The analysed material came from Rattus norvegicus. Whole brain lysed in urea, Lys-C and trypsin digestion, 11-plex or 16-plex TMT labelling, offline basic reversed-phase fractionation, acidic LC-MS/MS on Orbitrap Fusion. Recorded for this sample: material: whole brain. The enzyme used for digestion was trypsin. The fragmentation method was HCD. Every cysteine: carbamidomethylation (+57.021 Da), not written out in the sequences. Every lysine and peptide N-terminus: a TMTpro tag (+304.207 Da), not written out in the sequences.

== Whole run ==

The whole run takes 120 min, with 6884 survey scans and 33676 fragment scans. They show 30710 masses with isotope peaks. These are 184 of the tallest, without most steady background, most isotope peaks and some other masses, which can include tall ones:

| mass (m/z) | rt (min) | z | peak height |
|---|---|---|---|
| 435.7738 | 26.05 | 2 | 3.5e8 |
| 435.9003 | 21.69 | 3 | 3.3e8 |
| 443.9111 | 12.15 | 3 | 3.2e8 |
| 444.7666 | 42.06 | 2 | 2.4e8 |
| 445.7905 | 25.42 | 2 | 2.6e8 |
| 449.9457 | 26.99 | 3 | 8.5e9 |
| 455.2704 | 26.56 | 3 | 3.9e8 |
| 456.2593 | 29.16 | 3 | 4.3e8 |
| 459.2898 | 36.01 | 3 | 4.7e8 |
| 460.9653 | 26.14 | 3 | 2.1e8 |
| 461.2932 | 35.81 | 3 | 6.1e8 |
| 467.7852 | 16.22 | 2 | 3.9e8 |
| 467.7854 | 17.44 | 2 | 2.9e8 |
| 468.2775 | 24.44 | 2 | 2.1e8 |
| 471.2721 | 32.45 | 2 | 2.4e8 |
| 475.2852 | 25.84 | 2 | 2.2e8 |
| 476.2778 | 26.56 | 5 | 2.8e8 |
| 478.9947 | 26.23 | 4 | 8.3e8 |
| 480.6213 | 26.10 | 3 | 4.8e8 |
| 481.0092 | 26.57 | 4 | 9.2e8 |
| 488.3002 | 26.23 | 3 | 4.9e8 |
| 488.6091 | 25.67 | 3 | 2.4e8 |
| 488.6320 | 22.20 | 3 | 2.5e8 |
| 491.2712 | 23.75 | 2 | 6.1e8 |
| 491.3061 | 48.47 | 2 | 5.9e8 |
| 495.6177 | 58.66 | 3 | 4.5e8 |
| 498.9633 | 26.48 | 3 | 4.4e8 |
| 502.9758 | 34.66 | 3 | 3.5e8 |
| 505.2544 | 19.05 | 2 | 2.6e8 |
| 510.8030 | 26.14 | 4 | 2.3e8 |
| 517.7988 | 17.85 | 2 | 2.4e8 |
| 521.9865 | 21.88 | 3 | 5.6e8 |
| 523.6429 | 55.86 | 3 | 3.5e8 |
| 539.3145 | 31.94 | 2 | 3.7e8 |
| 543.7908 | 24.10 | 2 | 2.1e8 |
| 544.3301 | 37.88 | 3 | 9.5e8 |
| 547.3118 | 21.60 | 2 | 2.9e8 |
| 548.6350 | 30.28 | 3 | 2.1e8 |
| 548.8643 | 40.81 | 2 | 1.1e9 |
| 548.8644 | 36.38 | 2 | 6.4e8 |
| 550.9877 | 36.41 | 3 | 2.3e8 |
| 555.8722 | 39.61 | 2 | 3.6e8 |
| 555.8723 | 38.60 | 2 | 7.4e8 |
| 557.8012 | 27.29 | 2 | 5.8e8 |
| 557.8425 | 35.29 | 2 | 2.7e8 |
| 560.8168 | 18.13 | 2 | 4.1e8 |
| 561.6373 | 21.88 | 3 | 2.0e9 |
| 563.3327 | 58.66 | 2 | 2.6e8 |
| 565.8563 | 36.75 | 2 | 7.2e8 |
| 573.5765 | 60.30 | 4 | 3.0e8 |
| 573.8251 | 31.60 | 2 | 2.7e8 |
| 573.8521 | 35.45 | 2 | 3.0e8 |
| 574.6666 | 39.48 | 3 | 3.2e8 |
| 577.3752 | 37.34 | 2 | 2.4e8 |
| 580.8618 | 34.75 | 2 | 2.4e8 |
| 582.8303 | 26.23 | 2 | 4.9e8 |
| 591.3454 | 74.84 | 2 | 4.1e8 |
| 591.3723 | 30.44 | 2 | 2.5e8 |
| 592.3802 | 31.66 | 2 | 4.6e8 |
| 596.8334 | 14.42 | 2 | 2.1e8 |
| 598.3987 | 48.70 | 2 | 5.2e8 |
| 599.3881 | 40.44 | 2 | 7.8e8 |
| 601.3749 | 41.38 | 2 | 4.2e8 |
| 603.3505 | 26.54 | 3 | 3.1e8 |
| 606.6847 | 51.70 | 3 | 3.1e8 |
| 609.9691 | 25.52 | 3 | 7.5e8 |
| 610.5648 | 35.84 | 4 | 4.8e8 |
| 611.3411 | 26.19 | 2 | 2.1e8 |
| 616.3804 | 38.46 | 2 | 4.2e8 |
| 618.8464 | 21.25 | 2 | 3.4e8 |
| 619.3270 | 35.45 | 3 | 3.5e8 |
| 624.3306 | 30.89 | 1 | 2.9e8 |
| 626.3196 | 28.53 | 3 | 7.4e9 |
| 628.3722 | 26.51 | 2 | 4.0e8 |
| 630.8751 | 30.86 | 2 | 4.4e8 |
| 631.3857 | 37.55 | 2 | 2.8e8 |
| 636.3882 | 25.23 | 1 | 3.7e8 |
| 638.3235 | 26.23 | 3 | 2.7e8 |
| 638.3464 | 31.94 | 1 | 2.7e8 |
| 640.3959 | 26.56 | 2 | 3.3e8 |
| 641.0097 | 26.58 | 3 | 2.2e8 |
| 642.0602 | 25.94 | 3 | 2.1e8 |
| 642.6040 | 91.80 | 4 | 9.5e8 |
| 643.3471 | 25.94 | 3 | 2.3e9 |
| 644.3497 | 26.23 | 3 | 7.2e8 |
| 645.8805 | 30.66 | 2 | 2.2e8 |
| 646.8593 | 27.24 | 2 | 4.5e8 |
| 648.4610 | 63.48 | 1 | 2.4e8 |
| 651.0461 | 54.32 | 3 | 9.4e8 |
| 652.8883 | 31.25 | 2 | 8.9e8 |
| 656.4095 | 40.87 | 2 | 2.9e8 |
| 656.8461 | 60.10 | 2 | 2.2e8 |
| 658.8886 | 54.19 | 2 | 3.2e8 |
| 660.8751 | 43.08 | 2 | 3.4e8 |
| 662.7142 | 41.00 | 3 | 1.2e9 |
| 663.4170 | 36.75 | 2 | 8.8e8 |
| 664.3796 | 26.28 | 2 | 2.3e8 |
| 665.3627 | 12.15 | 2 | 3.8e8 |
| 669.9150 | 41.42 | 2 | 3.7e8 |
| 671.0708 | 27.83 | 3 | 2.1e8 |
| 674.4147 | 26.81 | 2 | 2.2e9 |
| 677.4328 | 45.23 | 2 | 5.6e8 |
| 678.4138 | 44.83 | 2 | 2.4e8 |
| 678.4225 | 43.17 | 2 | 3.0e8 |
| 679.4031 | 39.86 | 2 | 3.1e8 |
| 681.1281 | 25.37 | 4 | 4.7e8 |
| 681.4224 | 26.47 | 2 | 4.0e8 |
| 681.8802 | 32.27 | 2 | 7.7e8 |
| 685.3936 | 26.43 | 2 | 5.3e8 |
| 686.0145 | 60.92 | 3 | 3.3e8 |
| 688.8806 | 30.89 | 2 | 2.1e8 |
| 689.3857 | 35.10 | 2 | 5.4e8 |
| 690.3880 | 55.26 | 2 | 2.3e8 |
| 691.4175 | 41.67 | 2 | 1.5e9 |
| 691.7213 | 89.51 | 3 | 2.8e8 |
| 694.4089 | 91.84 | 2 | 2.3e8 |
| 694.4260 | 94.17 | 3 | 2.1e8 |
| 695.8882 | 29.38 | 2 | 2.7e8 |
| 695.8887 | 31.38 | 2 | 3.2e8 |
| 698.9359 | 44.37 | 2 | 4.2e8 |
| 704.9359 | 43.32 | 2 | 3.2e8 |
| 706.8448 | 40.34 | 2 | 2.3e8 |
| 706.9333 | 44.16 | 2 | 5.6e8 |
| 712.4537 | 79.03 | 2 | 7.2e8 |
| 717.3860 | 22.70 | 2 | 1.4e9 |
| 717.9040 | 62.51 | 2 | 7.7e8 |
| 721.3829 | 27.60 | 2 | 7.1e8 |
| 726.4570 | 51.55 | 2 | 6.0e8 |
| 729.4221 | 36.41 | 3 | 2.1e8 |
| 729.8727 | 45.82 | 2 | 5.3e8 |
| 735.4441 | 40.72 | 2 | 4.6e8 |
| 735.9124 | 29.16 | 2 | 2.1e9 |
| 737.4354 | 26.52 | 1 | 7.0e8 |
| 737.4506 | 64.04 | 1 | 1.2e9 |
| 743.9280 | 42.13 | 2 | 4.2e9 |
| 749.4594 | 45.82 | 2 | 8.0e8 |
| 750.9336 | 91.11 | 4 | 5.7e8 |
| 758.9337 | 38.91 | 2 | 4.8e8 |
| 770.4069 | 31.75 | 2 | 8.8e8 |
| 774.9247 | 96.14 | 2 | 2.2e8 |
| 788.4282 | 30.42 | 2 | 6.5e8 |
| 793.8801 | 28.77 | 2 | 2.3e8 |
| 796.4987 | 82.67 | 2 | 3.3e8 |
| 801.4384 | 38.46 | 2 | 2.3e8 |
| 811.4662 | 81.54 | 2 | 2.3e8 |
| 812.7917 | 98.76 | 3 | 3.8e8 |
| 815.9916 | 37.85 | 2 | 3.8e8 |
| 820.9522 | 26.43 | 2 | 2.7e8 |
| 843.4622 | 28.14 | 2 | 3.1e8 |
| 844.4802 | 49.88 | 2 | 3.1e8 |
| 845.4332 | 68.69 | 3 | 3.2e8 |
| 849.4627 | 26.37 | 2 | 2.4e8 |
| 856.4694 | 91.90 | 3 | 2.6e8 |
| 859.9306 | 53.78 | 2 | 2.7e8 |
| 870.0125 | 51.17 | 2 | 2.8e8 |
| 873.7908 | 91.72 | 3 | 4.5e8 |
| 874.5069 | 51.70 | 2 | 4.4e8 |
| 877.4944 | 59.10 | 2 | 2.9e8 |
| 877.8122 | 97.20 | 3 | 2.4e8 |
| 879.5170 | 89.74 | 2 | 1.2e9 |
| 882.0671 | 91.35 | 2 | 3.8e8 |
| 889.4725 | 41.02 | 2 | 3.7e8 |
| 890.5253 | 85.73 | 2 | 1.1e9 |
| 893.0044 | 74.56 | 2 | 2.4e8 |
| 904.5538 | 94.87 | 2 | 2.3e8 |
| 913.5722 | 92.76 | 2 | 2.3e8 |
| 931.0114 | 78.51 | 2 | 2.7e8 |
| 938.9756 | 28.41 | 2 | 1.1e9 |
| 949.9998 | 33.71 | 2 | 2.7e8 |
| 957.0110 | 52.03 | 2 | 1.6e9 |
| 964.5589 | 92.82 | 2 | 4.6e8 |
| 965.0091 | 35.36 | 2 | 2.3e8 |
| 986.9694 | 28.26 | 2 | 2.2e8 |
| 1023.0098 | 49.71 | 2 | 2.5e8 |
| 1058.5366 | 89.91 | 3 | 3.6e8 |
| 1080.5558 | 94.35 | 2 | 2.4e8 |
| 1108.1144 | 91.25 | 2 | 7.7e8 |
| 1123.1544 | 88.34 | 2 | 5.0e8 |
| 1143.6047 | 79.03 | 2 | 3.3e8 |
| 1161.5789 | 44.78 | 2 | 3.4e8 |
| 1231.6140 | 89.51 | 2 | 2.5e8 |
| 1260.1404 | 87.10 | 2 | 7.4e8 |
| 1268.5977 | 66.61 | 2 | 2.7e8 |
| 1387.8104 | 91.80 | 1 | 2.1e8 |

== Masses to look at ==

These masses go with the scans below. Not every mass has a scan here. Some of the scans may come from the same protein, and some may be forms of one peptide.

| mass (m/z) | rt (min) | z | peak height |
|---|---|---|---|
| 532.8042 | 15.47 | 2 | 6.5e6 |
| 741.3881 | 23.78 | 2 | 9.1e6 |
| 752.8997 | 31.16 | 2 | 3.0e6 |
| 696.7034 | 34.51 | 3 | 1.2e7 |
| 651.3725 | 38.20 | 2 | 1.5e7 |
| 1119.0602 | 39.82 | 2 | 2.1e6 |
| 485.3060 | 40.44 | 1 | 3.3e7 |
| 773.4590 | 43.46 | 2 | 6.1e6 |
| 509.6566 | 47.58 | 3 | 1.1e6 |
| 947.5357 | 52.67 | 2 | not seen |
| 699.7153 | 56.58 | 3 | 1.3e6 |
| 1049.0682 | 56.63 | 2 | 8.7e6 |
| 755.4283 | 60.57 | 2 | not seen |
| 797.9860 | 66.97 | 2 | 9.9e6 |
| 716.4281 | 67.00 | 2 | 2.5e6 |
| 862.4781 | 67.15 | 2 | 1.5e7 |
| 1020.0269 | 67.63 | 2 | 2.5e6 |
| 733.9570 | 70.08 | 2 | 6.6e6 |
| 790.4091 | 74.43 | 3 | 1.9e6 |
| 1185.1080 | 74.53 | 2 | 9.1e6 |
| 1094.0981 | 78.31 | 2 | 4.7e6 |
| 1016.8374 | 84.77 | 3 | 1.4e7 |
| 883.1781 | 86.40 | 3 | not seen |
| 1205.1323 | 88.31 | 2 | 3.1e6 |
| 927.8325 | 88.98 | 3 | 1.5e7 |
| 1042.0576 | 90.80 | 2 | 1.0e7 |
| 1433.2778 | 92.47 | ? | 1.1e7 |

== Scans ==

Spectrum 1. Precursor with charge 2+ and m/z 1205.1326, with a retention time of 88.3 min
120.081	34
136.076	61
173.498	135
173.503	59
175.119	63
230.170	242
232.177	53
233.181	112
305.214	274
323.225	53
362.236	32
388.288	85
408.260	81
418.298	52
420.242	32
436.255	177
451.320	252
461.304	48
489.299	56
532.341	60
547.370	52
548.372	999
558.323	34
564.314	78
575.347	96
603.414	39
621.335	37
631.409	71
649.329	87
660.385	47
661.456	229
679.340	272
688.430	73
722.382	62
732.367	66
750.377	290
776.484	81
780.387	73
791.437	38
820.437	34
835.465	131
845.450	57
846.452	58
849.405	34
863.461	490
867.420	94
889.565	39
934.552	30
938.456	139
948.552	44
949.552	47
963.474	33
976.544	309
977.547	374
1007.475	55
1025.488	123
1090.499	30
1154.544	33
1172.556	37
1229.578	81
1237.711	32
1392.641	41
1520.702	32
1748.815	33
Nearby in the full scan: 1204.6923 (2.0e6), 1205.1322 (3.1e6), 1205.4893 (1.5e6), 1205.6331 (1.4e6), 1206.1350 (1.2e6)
Ions assigned: y2 at 548.372; cleaved tag at 305.214; b3 at 679.340; y1 at 451.320; y3 at 661.456; b1 at 436.255; b6 at 938.456; b7 at 1025.488; b5 at 867.420; b9 at 1229.578; a1 at 408.260; y4 at 776.484; b2 at 564.314; b4 at 780.387; Y immonium at 136.076; b7-18 at 1007.475; b10 at 1392.641; y5 at 889.565; b8 at 1172.556; b5-18 at 849.405; F immonium at 120.081; b8-18 at 1154.544; b13 at 1748.815; y8 at 1237.711; b11 at 1520.702
Possible peptides: {"MQDTSASFGYQLDLPK": 0.99}
Source protein: Translocase of outer mitochondrial membrane 40 (Tomm40, A0ABK0LG66)

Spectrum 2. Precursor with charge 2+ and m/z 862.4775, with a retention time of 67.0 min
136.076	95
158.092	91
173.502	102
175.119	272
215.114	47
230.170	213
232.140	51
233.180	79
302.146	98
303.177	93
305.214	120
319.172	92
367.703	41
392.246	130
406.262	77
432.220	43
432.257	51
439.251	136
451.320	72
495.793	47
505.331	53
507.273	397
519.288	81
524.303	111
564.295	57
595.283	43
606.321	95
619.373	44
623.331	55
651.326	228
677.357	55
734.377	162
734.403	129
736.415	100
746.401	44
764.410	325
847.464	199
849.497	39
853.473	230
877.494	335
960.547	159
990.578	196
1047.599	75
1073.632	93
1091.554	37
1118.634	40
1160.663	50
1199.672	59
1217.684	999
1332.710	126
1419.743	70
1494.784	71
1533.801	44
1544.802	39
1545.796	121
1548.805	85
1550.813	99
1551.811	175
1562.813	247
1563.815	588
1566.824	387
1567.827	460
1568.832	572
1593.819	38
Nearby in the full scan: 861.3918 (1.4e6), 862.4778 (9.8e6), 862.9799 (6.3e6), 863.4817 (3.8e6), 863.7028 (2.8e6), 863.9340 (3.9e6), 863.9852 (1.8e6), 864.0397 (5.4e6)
Ions assigned: y13 at 1217.684; b2 at 507.273; b6 at 877.494; b5 at 764.410; y1 at 175.119; parent-18^2 at 853.473; b4 at 651.326; y9 at 847.464; b7 at 990.578; y8 at 734.377; y10 at 960.547; b1 at 392.246; y14 at 1332.710; cleaved tag at 305.214; a5 at 736.415; y3-17 at 302.146; y6 at 606.321; y11 at 1073.632; y3 at 319.172; y1-17 at 158.092; y5 at 519.288; b8 at 1047.599; y13-18 at 1199.672; b3 at 564.295; y7 at 677.357; a4 at 623.331; y4 at 432.257; y2 at 232.140; y12 at 1160.663; y2-17 at 215.114; b5-18 at 746.401; b9 at 1118.634; a6 at 849.497
Possible peptides: {"SDGSLLLGASSLSGR": 0.99}
Source protein: Methylosome protein WDR77 (Wdr77, Q4QR85)

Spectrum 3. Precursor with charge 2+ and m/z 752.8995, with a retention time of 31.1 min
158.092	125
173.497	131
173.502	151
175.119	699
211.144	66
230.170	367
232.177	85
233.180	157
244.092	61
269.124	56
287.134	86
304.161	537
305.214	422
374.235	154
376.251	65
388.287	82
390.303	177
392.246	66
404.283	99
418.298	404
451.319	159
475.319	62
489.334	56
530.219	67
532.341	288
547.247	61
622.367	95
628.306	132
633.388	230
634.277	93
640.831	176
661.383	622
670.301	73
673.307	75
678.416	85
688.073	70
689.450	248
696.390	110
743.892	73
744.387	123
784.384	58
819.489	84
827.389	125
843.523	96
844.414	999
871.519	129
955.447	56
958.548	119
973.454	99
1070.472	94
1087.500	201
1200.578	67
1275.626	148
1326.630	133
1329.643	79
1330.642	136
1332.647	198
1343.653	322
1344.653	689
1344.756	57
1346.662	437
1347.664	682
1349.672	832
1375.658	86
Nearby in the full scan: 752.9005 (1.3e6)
Ions assigned: y7 at 844.414; y1 at 175.119; b3 at 661.383; y2 at 304.161; cleaved tag at 305.214; b1 at 418.298; b2 at 532.341; a3 at 633.388; y9 at 1087.500; a1 at 390.303; b5 at 871.519; y1-17 at 158.092; y7-17 at 827.389; parent-17^2 at 744.387; b6 at 958.548; y8 at 973.454; a5 at 843.523; y9-17 at 1070.472; y5 at 634.277; y2-17 at 287.134; parent-18^2 at 743.892; internal PLSNEE at 670.301; y4-17 at 530.219; internal PL at 211.144; y4 at 547.247; internal NE at 244.092; y8-18 at 955.447
Possible peptides: {"LNEPLSNEER": 0.99}
Source protein: 14-3-3 protein gamma (Ywhag, P61983)

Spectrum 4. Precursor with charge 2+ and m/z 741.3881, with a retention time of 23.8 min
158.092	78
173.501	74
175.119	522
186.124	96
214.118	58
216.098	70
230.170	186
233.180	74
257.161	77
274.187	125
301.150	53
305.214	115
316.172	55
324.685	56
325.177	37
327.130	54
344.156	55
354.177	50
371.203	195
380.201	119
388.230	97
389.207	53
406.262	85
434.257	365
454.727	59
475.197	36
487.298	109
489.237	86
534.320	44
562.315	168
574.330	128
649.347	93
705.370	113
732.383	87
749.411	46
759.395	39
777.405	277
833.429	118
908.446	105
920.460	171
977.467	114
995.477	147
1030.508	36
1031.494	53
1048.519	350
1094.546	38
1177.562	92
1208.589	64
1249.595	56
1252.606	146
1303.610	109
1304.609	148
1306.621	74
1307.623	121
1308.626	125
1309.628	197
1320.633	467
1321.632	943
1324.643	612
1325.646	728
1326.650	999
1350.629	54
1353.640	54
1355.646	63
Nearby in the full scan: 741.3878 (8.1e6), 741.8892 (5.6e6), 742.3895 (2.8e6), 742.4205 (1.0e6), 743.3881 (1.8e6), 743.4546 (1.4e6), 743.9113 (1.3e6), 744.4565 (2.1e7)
Ions assigned: y1 at 175.119; b1 at 434.257; y9 at 1048.519; b4 at 777.405; y3-17 at 371.203; y8 at 920.460; b2 at 562.315; b6 at 995.477; y5 at 574.330; y2 at 274.187; y7 at 833.429; cleaved tag at 305.214; b6-18 at 977.467; y6 at 705.370; y4 at 487.298; b5 at 908.446; y3 at 388.230; b3 at 649.347; parent-18^2 at 732.383; a1 at 406.262; y1-17 at 158.092; y2-17 at 257.161; b8 at 1208.589; internal QSQ at 344.156; internal SVN at 301.150; y9-17 at 1031.494; a4 at 749.411; a2 at 534.320; b4-18 at 759.395; b7 at 1094.546; internal QSQM at 475.197; y9-18 at 1030.508
Possible peptides: {"EQSQMSVNVR": 0.99}
Source protein: Threonine--tRNA ligase, mitochondrial (Tars2, Q68FW7)

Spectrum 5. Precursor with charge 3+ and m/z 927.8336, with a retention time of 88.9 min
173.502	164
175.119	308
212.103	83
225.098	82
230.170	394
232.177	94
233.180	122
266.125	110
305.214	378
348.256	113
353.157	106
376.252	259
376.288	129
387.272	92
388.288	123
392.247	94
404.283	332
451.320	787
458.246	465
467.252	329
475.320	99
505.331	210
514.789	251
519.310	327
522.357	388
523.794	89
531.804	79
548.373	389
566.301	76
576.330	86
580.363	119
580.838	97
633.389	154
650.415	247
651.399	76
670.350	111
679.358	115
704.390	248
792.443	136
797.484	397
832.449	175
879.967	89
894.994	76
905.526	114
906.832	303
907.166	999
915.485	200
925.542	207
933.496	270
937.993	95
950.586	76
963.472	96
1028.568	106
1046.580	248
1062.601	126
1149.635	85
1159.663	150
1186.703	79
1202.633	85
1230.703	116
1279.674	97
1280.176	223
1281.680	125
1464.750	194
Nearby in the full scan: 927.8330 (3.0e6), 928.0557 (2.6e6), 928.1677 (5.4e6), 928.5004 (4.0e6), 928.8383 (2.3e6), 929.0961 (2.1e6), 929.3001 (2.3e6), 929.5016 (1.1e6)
Ions assigned: y1 at 451.320; internal IIAC at 458.246; y4 at 797.484; y2 at 522.357; cleaved tag at 305.214; b1 at 404.283; b2 at 519.310; b6 at 933.496; b4 at 704.390; b7 at 1046.580; y3 at 650.415; y2-17 at 505.331; y5 at 925.542; b6-18 at 915.485; b5 at 832.449; y3-17 at 633.389; b8 at 1159.663; a1 at 376.288; y6 at 1062.601; b9 at 1230.703; internal HQ at 266.125; internal SHQ at 353.157; b7-18 at 1028.568; b3 at 576.330; y7 at 1149.635; internal SH at 225.098; y6^2 at 531.804
Possible peptides: {"VDGQQTIIACIESHQFQAK": 0.99}
Source protein: F-actin-capping protein subunit alpha-2 (Capza2, Q3T1K5)
Probable second peptide in the scan: ASESLILSVAEK (2+, m/z 928.05): y2 at 580.363; y3 at 651.399; b4 at 679.358; b5 at 792.443; b6 at 905.526; y6 at 950.586

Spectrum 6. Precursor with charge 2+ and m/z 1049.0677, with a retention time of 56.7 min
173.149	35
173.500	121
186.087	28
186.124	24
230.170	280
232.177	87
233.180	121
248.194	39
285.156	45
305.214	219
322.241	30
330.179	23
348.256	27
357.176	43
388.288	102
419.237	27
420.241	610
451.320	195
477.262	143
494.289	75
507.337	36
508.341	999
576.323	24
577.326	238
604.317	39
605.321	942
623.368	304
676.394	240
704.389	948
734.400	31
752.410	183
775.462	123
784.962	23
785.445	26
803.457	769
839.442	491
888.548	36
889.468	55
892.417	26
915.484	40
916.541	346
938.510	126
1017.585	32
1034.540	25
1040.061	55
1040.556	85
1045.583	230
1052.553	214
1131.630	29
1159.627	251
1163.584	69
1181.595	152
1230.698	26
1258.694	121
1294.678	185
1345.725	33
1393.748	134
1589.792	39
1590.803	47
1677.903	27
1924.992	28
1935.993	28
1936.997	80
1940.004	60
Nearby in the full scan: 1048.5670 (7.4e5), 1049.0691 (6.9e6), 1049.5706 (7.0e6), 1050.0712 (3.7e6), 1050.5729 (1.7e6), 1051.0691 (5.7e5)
Ions assigned: y2 at 508.341; b4 at 704.389; b3 at 605.321; b5 at 803.457; b1 at 420.241; y5 at 839.442; b6 at 916.541; y3 at 623.368; b8 at 1159.627; a4 at 676.394; a3 at 577.326; b7 at 1045.583; cleaved tag at 305.214; y7 at 1052.553; y1 at 451.320; y9 at 1294.678; y4 at 752.410; y8 at 1181.595; b2 at 477.262; y10 at 1393.748; y6 at 938.510; a5 at 775.462; b9 at 1258.694; parent-17^2 at 1040.556; y8-18 at 1163.584; parent-18^2 at 1040.061; b12+i at 1590.803; internal GQV at 285.156; internal LEN at 357.176; b12 at 1589.792; a6 at 888.548; b10 at 1345.725; a7 at 1017.585; y4-18 at 734.400; a8 at 1131.630; internal GQ at 186.087; y13 at 1677.903; b5-18 at 785.445; a9 at 1230.698; y7-18 at 1034.540
Possible peptides: {"DGQVVLENVSEDGK": 0.99}
Source protein: N-acylglucosamine 2-epimerase (Renbp, P51607)

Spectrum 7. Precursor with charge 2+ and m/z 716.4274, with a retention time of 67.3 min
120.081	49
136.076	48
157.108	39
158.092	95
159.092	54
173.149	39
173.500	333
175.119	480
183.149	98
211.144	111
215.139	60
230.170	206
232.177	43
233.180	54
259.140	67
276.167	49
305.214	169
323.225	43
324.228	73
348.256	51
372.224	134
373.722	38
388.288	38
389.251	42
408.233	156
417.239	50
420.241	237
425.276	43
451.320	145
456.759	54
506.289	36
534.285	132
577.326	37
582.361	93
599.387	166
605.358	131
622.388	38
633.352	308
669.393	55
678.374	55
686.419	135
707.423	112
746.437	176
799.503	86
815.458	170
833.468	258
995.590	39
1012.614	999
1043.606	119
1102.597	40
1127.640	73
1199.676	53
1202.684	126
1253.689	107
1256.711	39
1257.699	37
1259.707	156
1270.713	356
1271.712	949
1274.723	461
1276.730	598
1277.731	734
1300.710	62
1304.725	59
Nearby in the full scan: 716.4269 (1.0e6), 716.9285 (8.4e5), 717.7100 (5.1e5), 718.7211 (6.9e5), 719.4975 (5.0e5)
Ions assigned: y10 at 1012.614; y1 at 175.119; b4 at 633.352; b6 at 833.468; b1 at 420.241; b5 at 746.437; b6-18 at 815.458; cleaved tag at 305.214; y5 at 599.387; y6 at 686.419; y3-17 at 372.224; b3 at 534.285; a4 at 605.358; b8 at 1043.606; parent-18^2 at 707.423; y1-17 at 158.092; y5-17 at 582.361; y7 at 799.503; internal PIL at 324.228; y2-17 at 259.140; y6-17 at 669.393; y2 at 276.167; internal PILT at 425.276; y3 at 389.251; y10-17 at 995.590; y1-18 at 157.108; a3 at 506.289
Possible peptides: {"DGGVLSPILTR": 0.99}
Source protein: Mesoderm-specific transcript homolog protein (Mest, Q6P5P5)

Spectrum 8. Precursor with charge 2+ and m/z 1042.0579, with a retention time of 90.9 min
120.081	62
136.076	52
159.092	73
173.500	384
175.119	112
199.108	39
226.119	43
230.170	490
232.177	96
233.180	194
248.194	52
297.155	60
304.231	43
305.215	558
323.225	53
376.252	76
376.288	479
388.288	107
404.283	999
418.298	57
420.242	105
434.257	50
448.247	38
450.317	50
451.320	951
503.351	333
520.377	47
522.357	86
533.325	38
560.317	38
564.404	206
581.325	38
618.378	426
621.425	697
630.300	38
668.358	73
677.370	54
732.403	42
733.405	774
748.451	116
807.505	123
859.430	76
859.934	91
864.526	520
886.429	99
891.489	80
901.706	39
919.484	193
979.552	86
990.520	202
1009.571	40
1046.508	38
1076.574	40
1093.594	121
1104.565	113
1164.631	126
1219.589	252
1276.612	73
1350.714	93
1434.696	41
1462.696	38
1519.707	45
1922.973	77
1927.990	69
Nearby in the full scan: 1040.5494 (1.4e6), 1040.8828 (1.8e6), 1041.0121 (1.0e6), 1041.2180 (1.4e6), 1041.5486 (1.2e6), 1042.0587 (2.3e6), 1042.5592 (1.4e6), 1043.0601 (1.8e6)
Ions assigned: b1 at 404.283; y1 at 451.320; b4 at 733.405; y3 at 621.425; cleaved tag at 305.215; y5 at 864.526; a1 at 376.288; b3 at 618.378; b2 at 503.351; b8 at 1219.589; y2 at 564.404; b6 at 990.520; b5 at 919.484; y8 at 1164.631; y4 at 807.505; y7 at 1093.594; b7 at 1104.565; y9 at 1350.714; y6 at 979.552; a5 at 891.489; b9 at 1276.612; W immonium at 159.092; b11 at 1519.707; a10 at 1434.696; y7-17 at 1076.574; b10 at 1462.696
Possible peptides: {"VVDDWANDGWGLK": 0.99}
Source protein: Calnexin (Canx, P35565)

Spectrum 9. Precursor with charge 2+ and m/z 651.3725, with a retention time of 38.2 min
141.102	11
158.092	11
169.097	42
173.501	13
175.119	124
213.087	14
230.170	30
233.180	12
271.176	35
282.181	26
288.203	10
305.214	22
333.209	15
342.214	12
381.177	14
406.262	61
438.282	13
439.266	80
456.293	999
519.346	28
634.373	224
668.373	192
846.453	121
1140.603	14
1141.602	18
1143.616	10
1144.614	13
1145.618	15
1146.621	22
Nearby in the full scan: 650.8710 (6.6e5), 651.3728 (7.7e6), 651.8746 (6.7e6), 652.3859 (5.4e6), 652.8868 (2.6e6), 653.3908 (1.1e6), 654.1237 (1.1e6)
Ions assigned: y4 at 456.293; b3 at 634.373; y6 at 668.373; y1 at 175.119; b5 at 846.453; y4-17 at 439.266; b1 at 406.262; internal PA at 169.097; y2-17 at 271.176; b2 at 519.346; internal PAI at 282.181; cleaved tag at 305.214; internal DP at 213.087; internal PDPA at 381.177; y4-18 at 438.282; y3-17 at 342.214; y1-17 at 158.092; internal PA-28 at 141.102; y2 at 288.203
Possible peptides: {"TLDPDPAIR": 0.99}
Source protein: Exportin-2 (Cse1l, A0ABK0L107)

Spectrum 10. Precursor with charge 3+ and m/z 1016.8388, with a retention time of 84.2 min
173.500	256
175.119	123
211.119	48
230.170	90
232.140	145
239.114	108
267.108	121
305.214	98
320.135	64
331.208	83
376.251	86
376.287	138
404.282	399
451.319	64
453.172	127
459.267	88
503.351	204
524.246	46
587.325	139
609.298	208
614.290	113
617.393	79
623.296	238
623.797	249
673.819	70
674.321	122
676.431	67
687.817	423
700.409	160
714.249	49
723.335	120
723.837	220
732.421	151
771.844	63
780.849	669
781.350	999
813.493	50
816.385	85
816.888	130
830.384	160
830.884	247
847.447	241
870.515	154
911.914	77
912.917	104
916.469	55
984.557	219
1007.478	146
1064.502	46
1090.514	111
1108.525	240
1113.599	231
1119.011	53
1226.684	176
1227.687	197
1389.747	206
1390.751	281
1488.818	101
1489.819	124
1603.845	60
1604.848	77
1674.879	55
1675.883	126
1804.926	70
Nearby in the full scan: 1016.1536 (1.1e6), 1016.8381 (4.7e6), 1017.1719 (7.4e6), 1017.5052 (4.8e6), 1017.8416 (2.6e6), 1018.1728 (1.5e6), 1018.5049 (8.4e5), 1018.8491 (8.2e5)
Ions assigned: b11^2+i at 781.350; b11^2 at 780.849; b9^2 at 687.817; b1 at 404.282; y12+i at 1390.751; b8^2+i at 623.797; b12^2+i at 830.884; b5 at 847.447; b7 at 1108.525; b8^2 at 623.296; y10 at 1113.599; y9 at 984.557; y12 at 1389.747; b2 at 503.351; y11+i at 1227.687; y11 at 1226.684; y6 at 700.409; b12^2 at 830.384; y8 at 870.515; b4 at 732.421; b6 at 1007.478; y2 at 232.140; y5 at 587.325; a1 at 376.287; internal HEAD at 453.172; y13+i at 1489.819; y1 at 175.119; internal HE at 267.108; b10^2 at 723.335; b8-18^2 at 614.290; b7-18 at 1090.514; internal TH at 239.114; y13 at 1488.818; cleaved tag at 305.214; y4 at 459.267; y3 at 331.208; b3 at 617.393; b13^2 at 911.914; y14+i at 1604.848; b11-18^2 at 771.844; y14 at 1603.845; y15 at 1674.879; y7 at 813.493; internal TH-28 at 211.119
Possible peptides: {"VVNDDCTHEADVYIENGIIQQVGR": 0.99}
Source protein: Dihydropyrimidinase-related protein 5 (Dpysl5, Q9JHU0)

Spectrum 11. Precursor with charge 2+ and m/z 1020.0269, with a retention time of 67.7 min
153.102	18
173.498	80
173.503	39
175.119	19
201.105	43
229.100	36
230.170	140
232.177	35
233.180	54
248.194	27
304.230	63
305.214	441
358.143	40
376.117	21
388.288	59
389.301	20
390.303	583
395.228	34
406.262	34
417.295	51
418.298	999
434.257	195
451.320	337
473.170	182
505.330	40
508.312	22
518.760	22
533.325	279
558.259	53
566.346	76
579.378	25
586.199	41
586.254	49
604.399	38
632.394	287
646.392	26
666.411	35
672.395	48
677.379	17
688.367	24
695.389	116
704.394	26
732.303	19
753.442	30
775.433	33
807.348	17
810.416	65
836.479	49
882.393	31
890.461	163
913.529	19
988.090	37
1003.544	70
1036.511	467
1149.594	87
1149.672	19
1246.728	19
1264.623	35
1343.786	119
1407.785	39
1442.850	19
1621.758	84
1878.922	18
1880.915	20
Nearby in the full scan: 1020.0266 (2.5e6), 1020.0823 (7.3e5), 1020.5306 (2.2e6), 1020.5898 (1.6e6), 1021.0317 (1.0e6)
Ions assigned: b1 at 418.298; a1 at 390.303; y6 at 1036.511; cleaved tag at 305.214; y1 at 451.320; internal PMED at 473.170; b5 at 890.461; y3 at 695.389; y7 at 1149.594; y11 at 1621.758; y2 at 566.346; b6 at 1003.544; y4 at 810.416; internal PMEDI at 586.254; internal PM-28 at 201.105; internal PEDED at 586.199; internal PME at 358.143; internal PM at 229.100; y8 at 1264.623; b4 at 775.433; b3 at 646.392; y6^2 at 518.760; internal MED at 376.117; y3-18 at 677.379
Possible peptides: {"IPMEDIPEDEDK": 0.99}
Source protein: 1-acyl-sn-glycerol-3-phosphate acyltransferase delta (Agpat4, Q924S1)
Probable second peptide in the scan: EVVPPSIIM(ox)SSQK (2+, m/z 1020.09): b2 at 533.325; y2 at 579.378; b3 at 632.394; y3 at 666.411; y4 at 753.442; b6 at 913.529; y10 at 1407.785

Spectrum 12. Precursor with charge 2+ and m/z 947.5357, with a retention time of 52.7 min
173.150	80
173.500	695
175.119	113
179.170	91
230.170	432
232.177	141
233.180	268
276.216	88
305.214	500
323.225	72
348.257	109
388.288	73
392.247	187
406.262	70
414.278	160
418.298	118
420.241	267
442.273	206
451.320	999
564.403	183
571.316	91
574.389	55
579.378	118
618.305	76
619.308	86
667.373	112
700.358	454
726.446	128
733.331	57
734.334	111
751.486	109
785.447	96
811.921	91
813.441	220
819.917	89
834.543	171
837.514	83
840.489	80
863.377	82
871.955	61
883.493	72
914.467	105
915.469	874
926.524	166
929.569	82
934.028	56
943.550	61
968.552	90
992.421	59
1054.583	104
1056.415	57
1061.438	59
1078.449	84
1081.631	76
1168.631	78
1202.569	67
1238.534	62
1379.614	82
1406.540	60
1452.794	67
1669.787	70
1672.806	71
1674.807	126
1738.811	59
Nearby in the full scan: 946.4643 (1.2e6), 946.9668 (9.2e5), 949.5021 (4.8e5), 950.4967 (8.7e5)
Ions assigned: y1 at 451.320; cleaved tag at 305.214; b3 at 700.358; b4 at 813.441; b1 at 442.273; b5 at 926.524; a1 at 414.278; y3 at 726.446; y2 at 579.378; b6 at 1054.583; a4 at 785.447; b2 at 571.316; y5 at 968.552; y4 at 840.489; b7 at 1168.631; y6 at 1081.631; y9 at 1452.794
Possible peptides: {"HEEILQNFQK": 0.99}
Source protein: CAP-Gly domain-containing linker protein 1 (Clip1, Q9JK25)

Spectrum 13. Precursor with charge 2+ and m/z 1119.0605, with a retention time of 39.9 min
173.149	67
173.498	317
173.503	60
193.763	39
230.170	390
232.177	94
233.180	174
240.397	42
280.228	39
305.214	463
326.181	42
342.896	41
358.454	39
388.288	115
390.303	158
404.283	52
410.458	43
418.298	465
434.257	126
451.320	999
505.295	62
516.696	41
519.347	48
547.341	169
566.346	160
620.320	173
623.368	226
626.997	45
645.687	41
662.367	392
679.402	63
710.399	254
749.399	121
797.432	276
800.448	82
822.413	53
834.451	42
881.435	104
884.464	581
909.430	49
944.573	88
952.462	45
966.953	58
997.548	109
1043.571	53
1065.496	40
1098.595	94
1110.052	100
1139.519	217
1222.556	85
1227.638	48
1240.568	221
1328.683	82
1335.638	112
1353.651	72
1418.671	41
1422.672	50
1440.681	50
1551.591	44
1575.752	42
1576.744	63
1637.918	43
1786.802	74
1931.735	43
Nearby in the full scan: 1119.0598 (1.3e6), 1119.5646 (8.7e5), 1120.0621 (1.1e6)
Ions assigned: y1 at 451.320; y6 at 884.464; b1 at 418.298; cleaved tag at 305.214; b3 at 662.367; y5 at 797.432; y4 at 710.399; y3 at 623.368; b8 at 1240.568; b7 at 1139.519; b2 at 547.341; y2 at 566.346; a1 at 390.303; b4 at 749.399; b9-18 at 1335.638; y7 at 997.548; a5 at 881.435; parent-18^2 at 1110.052; y8 at 1098.595; b8-18 at 1222.556; y10 at 1328.683; b14 at 1786.802; b9 at 1353.651; y12+i at 1576.744; b10 at 1440.681; b10-18 at 1422.672; b5 at 909.430; a2 at 519.347; y9 at 1227.638; y12 at 1575.752
Possible peptides: {"LEDSCTETISSSGDK": 0.99}
Source protein: A-kinase anchor protein 1, mitochondrial (Akap1, O88884)

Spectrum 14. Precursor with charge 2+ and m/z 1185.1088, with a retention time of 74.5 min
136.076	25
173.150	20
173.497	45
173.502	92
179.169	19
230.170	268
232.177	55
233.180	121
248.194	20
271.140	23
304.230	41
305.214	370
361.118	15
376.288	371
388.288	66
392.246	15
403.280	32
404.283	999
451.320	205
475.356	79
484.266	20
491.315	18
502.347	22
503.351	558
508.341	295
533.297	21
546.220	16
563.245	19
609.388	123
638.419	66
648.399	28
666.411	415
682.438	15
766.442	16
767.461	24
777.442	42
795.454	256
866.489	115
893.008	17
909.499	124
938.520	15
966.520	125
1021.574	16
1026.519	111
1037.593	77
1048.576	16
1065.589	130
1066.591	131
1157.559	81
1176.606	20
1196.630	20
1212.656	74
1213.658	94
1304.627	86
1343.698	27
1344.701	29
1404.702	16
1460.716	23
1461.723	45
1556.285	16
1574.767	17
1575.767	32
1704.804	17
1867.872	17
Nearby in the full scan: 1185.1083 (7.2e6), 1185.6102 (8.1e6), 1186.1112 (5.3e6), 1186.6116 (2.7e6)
Ions assigned: b1 at 404.283; b2 at 503.351; b3 at 666.411; a1 at 376.288; cleaved tag at 305.214; y2 at 508.341; b4 at 795.454; y1 at 451.320; b7+i at 1066.591; b7 at 1065.589; b6 at 966.520; b5 at 909.499; y3 at 609.388; y6 at 866.489; y7 at 1026.519; b8+i at 1213.658; y9 at 1304.627; y8 at 1157.559; a2 at 475.356; a7 at 1037.593; b8 at 1212.656; a3 at 638.419; b4-18 at 777.442; b11+i at 1575.767; b9+i at 1344.701; b3-18 at 648.399; b9 at 1343.698; Y immonium at 136.076; a4 at 767.461; y11 at 1460.716; internal NGV at 271.140; y2-17 at 491.315; b11 at 1574.767; internal CAE at 361.118; a6 at 938.520
Possible peptides: {"VVYENGVFMCAEGTGK": 0.99}
Source protein: Dihydropyrimidinase-related protein 5 (Dpysl5, Q9JHU0)

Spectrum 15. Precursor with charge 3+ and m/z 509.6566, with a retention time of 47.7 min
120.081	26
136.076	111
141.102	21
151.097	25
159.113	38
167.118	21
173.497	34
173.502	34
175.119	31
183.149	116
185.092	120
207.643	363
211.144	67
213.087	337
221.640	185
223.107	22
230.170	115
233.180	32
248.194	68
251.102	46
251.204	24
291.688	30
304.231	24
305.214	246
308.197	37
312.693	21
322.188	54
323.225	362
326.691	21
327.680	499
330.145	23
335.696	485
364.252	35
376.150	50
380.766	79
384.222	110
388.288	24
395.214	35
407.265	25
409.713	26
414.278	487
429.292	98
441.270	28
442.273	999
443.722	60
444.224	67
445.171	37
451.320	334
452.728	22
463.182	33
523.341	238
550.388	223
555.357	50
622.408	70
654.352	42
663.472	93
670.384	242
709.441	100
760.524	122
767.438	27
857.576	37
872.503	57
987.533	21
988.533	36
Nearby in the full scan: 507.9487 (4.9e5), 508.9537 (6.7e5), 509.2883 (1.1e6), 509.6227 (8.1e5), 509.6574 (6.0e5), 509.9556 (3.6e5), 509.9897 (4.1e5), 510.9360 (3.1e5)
Ions assigned: b1 at 442.273; a1 at 414.278; b3^2 at 335.696; internal DP at 213.087; y1 at 451.320; cleaved tag at 305.214; b3 at 670.384; y2 at 550.388; b1^2 at 221.640; y4 at 760.524; internal DP-28 at 185.092; internal PL-28 at 183.149; b4^2 at 384.222; y5^2 at 429.292; y3 at 663.472; y4^2 at 380.766; internal PL at 211.144; b2 at 555.357; y5 at 857.576; internal PPL at 308.197; b4 at 767.438; internal PPLV at 407.265; b3-18^2 at 326.691
Possible peptides: {"HIDPPLVK": 0.99}
Source protein: phosphatidate phosphatase (Lpin2, A0A0G2JY62)

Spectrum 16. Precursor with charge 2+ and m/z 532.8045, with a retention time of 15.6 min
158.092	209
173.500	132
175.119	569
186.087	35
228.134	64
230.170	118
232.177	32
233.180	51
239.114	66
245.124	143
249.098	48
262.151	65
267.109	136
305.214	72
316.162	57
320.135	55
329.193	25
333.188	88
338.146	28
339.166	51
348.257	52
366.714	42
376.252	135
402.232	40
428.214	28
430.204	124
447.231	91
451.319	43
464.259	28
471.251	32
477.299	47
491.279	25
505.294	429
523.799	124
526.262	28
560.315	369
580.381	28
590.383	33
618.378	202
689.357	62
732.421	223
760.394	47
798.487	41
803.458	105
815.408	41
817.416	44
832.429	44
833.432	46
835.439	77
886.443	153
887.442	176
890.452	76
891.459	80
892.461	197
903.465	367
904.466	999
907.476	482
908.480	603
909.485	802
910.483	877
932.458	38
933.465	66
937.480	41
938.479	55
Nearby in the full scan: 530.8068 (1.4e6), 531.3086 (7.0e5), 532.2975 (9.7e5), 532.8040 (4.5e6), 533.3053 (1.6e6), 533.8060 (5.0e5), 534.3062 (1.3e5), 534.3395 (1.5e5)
Ions assigned: y1 at 175.119; b4 at 732.421; y1-17 at 158.092; y2-17 at 245.124; b1 at 376.252; parent-18^2 at 523.799; b5 at 803.458; y3 at 333.188; cleaved tag at 305.214; y2 at 262.151; y6 at 689.357; y3-17 at 316.162; a1 at 348.257; b2 at 491.279
Possible peptides: {"ADLQASR": 0.25, "ADIQASR": 0.25, "other": 0.50}
Source protein: Macoilin (Maco1, Q4V7D3), if the peptide is right

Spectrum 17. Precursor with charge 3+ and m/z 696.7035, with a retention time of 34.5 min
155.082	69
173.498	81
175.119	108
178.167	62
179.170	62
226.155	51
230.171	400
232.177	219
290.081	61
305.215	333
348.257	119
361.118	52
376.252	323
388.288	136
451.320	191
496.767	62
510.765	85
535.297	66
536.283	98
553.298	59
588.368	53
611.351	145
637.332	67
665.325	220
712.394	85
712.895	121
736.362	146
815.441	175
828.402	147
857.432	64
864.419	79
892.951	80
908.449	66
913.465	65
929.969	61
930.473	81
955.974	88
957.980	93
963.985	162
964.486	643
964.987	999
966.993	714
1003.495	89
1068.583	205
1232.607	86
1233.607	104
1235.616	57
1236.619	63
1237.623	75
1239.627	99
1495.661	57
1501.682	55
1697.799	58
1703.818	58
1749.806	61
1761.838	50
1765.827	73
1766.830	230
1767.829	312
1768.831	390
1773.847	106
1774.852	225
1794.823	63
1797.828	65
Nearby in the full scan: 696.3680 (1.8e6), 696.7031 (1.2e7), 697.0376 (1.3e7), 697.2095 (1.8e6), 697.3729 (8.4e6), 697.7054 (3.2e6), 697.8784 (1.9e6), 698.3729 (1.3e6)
Ions assigned: cleaved tag at 305.215; b1 at 376.252; b3 at 665.325; y7 at 1068.583; y1 at 451.320; y4 at 815.441; b4 at 736.362; y2 at 611.351; y10^2+i at 712.895; a1 at 348.257; b2 at 536.283; b6-17 at 1003.495; b6^2 at 510.765; y10^2 at 712.394; b5 at 864.419; b9^2 at 637.332; internal CEA at 361.118
Possible peptides: {"ACEAQRPGVGFCK": 0.99}
Source protein: Sodium- and chloride-dependent glycine transporter 2 (Slc6a5, P58295)

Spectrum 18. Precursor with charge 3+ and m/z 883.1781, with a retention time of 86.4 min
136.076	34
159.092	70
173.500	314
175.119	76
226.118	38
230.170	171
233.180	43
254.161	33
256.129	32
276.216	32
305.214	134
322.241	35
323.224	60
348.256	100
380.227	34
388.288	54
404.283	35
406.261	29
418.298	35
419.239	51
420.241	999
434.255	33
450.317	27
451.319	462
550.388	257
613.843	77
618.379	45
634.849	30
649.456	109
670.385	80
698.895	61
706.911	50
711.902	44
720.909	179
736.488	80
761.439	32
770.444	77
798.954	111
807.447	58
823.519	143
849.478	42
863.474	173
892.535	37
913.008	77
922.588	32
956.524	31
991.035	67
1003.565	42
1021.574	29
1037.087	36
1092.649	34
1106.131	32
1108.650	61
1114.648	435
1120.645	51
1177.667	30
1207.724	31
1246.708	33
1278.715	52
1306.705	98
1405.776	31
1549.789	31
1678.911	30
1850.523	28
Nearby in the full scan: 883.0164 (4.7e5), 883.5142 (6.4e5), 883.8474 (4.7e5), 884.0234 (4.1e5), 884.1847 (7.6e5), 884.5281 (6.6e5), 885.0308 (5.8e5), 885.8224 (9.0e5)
Ions assigned: b1 at 420.241; y1 at 451.319; y18^2 at 1114.648; y2 at 550.388; b10^2 at 720.909; b13^2 at 863.474; y5 at 823.519; cleaved tag at 305.214; b12^2 at 798.954; y3 at 649.456; y4 at 736.488; b9^2 at 670.385; b8^2 at 613.843; b14^2 at 913.008; b4 at 770.444; b16-18^2 at 991.035; y8 at 1108.650; b10-18^2 at 711.902; internal PQ at 226.118; internal PR at 254.161; b11-18^2 at 761.439; y18-17^2 at 1106.131; y6 at 922.588; b15^2 at 956.524; y9 at 1207.724
Possible peptides: {"DPRPQSLQLTVGEVSSVVK": 0.99}
Source protein: C2 calcium-dependent domain containing 2 (C2cd2, A6IQH6)

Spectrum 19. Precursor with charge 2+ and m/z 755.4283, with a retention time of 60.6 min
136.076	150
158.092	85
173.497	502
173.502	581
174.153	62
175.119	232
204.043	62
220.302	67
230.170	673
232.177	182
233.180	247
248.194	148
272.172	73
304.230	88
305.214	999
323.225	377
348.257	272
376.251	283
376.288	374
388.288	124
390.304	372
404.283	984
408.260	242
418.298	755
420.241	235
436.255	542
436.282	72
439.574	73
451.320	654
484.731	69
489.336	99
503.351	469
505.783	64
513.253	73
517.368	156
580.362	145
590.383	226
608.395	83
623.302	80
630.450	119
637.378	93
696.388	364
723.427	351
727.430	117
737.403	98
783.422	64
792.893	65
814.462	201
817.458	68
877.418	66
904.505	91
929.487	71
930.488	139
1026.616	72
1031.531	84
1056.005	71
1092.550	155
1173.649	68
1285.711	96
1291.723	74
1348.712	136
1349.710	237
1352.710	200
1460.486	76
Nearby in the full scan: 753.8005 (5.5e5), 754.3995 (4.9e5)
Ions assigned: cleaved tag at 305.214; b1 at 418.298; y1 at 451.320; a1 at 390.304; b3 at 696.388; y4 at 814.462; y6 at 1092.550; Y immonium at 136.076; y2 at 580.362; b5 at 930.488; y3 at 727.430; y5 at 929.487; b4 at 783.422
Possible peptides: {"IYDSFEK": 0.99}
Source protein: RNA helicase (Rig1, A0A8I6GKW7)

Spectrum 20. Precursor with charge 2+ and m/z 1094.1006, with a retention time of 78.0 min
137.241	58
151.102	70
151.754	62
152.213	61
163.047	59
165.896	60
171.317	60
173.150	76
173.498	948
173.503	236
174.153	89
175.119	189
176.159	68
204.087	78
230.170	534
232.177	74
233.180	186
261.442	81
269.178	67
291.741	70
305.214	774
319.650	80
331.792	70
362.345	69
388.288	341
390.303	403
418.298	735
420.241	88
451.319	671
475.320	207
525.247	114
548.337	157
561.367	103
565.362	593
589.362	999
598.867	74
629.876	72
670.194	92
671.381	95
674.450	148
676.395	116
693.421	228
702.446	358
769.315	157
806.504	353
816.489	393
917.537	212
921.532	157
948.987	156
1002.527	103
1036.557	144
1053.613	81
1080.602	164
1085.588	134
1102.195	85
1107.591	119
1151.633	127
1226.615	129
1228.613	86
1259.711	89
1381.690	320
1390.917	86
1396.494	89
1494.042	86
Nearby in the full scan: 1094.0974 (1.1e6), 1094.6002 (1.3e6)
Ions assigned: b3 at 589.362; cleaved tag at 305.214; b1 at 418.298; y1 at 451.319; y2 at 565.362; a1 at 390.303; b5 at 816.489; b4 at 702.446; y4 at 806.504; b10 at 1381.690; y3 at 693.421; b6 at 917.537; b2 at 475.320; b7 at 1080.602; y2-17 at 548.337; y5 at 921.532; a4 at 674.450; y6 at 1036.557; parent-17^2 at 1085.588; b8 at 1151.633; y7 at 1107.591; y3-17 at 676.395; a3 at 561.367
Possible peptides: {"LGNINTYADDLQNK": 0.99}
Source protein: Apolipoprotein A-IV (Apoa4, P02651)

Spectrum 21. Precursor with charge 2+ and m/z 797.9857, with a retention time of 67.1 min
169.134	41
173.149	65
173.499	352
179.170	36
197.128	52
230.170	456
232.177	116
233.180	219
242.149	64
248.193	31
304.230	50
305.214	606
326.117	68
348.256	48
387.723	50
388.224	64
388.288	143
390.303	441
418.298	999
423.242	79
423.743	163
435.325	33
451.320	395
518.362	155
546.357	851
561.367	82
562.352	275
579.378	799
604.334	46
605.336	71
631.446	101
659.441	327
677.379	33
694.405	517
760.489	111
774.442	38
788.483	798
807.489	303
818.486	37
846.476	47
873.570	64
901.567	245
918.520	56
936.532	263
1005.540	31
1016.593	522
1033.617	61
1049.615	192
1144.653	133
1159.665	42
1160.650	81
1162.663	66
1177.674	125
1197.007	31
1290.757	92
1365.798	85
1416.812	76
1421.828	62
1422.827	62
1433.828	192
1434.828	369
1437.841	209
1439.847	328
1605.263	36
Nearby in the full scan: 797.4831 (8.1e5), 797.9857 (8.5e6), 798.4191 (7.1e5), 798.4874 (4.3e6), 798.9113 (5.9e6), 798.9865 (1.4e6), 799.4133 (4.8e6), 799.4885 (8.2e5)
Ions assigned: b1 at 418.298; b2 at 546.357; y2 at 579.378; b4 at 788.483; cleaved tag at 305.214; b6 at 1016.593; y3 at 694.405; a1 at 390.303; y1 at 451.320; b3 at 659.441; y4 at 807.489; y2-17 at 562.352; y5 at 936.532; b5 at 901.567; y6 at 1049.615; a2 at 518.362; b7 at 1144.653; y7 at 1177.674; a4 at 760.489; a3 at 631.446; y2-18 at 561.367; y7-17 at 1160.650; internal QL at 242.149; a5 at 873.570; y5-18 at 918.520; y7-18 at 1159.665; y3-17 at 677.379
Possible peptides: {"LQLEIDQK": 0.99}
Source protein: Nuclear migration protein nudC (Nudc, Q63525)

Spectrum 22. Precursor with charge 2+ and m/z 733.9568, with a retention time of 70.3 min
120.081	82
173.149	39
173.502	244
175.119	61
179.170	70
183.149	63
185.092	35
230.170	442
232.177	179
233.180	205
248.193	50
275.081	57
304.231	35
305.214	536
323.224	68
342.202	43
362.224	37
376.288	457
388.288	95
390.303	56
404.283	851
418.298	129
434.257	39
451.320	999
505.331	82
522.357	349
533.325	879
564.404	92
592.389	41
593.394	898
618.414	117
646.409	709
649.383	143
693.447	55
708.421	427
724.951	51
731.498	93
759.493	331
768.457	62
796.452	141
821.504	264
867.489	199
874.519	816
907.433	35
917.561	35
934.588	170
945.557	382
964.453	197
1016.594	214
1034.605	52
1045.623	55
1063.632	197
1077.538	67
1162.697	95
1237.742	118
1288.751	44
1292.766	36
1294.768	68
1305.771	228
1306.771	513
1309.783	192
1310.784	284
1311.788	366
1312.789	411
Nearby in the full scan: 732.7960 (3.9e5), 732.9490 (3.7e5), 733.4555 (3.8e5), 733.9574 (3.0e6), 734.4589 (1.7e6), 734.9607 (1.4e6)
Ions assigned: y1 at 451.320; y3 at 593.394; b2 at 533.325; b1 at 404.283; b5 at 874.519; b3 at 646.409; cleaved tag at 305.214; a1 at 376.288; y4 at 708.421; b6 at 945.557; y2 at 522.357; b4 at 759.493; y5 at 821.504; b7 at 1016.594; y7 at 1063.632; y6 at 934.588; a3 at 618.414; a4 at 731.498; a2 at 505.331; y7-18 at 1045.623; parent-18^2 at 724.951; internal LLD at 342.202; y6-17 at 917.561
Possible peptides: {"VELLDAAK": 0.99}
Source protein: N-acylglucosamine 2-epimerase (Renbp, P51607)

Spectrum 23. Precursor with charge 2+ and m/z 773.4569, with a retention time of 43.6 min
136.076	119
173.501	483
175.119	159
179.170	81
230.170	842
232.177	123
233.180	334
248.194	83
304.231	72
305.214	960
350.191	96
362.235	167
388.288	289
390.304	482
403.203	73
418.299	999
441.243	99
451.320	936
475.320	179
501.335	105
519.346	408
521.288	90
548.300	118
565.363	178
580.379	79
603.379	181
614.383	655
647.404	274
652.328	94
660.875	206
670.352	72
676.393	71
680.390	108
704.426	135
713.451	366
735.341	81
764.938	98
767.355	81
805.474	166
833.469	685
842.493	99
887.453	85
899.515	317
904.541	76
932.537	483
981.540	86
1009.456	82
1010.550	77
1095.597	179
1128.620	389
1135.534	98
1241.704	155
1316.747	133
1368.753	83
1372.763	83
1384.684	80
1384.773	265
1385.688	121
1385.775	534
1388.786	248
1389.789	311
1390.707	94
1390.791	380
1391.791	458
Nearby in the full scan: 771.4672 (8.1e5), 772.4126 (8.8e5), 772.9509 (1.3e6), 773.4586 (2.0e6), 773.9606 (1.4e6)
Ions assigned: b1 at 418.299; cleaved tag at 305.214; y1 at 451.320; b5 at 833.469; y2 at 614.383; b6 at 932.537; a1 at 390.304; b2 at 519.346; y7 at 1128.620; y3 at 713.451; y5 at 899.515; b3 at 647.404; b7 at 1095.597; a5 at 805.474; b4 at 704.426; Y immonium at 136.076; b2-18 at 501.335; y4 at 842.493; y6-17 at 1010.550; a6 at 904.541
Possible peptides: {"LTQGEVYK": 0.99}
Source protein: Fatty acid synthase (Fasn, P12785)

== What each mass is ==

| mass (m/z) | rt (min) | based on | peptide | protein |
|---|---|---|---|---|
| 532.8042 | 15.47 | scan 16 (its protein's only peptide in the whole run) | ADLQASR (only a guess) | Maco1, if the peptide is right (rests on one peptide) |
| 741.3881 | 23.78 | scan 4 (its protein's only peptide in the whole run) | EQSQMSVNVR | Tars2 (rests on one peptide) |
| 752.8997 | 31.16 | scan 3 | LNEPLSNEER | Ywhag |
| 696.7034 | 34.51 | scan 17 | ACEAQRPGVGFCK | Slc6a5 |
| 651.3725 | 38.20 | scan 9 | TLDPDPAIR | Cse1l |
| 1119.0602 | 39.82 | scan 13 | LEDSCTETISSSGDK | Akap1 |
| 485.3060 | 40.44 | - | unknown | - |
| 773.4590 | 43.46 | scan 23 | LTQGEVYK | Fasn |
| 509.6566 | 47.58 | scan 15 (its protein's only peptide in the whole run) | HIDPPLVK | Lpin2 (rests on one peptide) |
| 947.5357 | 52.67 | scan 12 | HEEILQNFQK | Clip1 |
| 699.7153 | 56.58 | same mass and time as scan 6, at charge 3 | DGQVVLENVSEDGK | Renbp |
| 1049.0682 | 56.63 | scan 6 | DGQVVLENVSEDGK | Renbp |
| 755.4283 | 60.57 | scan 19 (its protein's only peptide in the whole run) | IYDSFEK | Rig1 (rests on one peptide) |
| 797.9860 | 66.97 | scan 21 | LQLEIDQK | Nudc |
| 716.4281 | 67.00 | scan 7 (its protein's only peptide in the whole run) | DGGVLSPILTR | Mest (rests on one peptide) |
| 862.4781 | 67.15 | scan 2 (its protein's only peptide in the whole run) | SDGSLLLGASSLSGR | Wdr77 (rests on one peptide) |
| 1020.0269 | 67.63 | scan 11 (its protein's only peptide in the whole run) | IPMEDIPEDEDK | Agpat4 (rests on one peptide) |
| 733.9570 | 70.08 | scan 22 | VELLDAAK | Renbp |
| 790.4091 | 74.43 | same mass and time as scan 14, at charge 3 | VVYENGVFMCAEGTGK | Dpysl5 |
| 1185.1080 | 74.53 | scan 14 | VVYENGVFMCAEGTGK | Dpysl5 |
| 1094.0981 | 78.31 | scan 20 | LGNINTYADDLQNK | Apoa4 |
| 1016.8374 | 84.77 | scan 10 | VVNDDCTHEADVYIENGIIQQVGR | Dpysl5 |
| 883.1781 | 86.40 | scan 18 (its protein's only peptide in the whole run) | DPRPQSLQLTVGEVSSVVK | C2cd2 (rests on one peptide) |
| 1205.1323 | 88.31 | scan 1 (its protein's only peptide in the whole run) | MQDTSASFGYQLDLPK | Tomm40 (rests on one peptide) |
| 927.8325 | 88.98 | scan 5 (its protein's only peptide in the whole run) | VDGQQTIIACIESHQFQAK | Capza2 (rests on one peptide) |
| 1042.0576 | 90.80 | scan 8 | VVDDWANDGWGLK | Canx |
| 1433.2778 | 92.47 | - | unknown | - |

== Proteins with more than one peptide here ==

- Scans 6 and 22: 2 peptides of N-acylglucosamine 2-epimerase (Renbp, P51607). These scans cover residues 78-85 and 221-234 of its 419 residues.
- Scans 10 and 14: 2 peptides of Dihydropyrimidinase-related protein 5 (Dpysl5, Q9JHU0). These scans cover residues 17-40 and 445-460 of its 564 residues.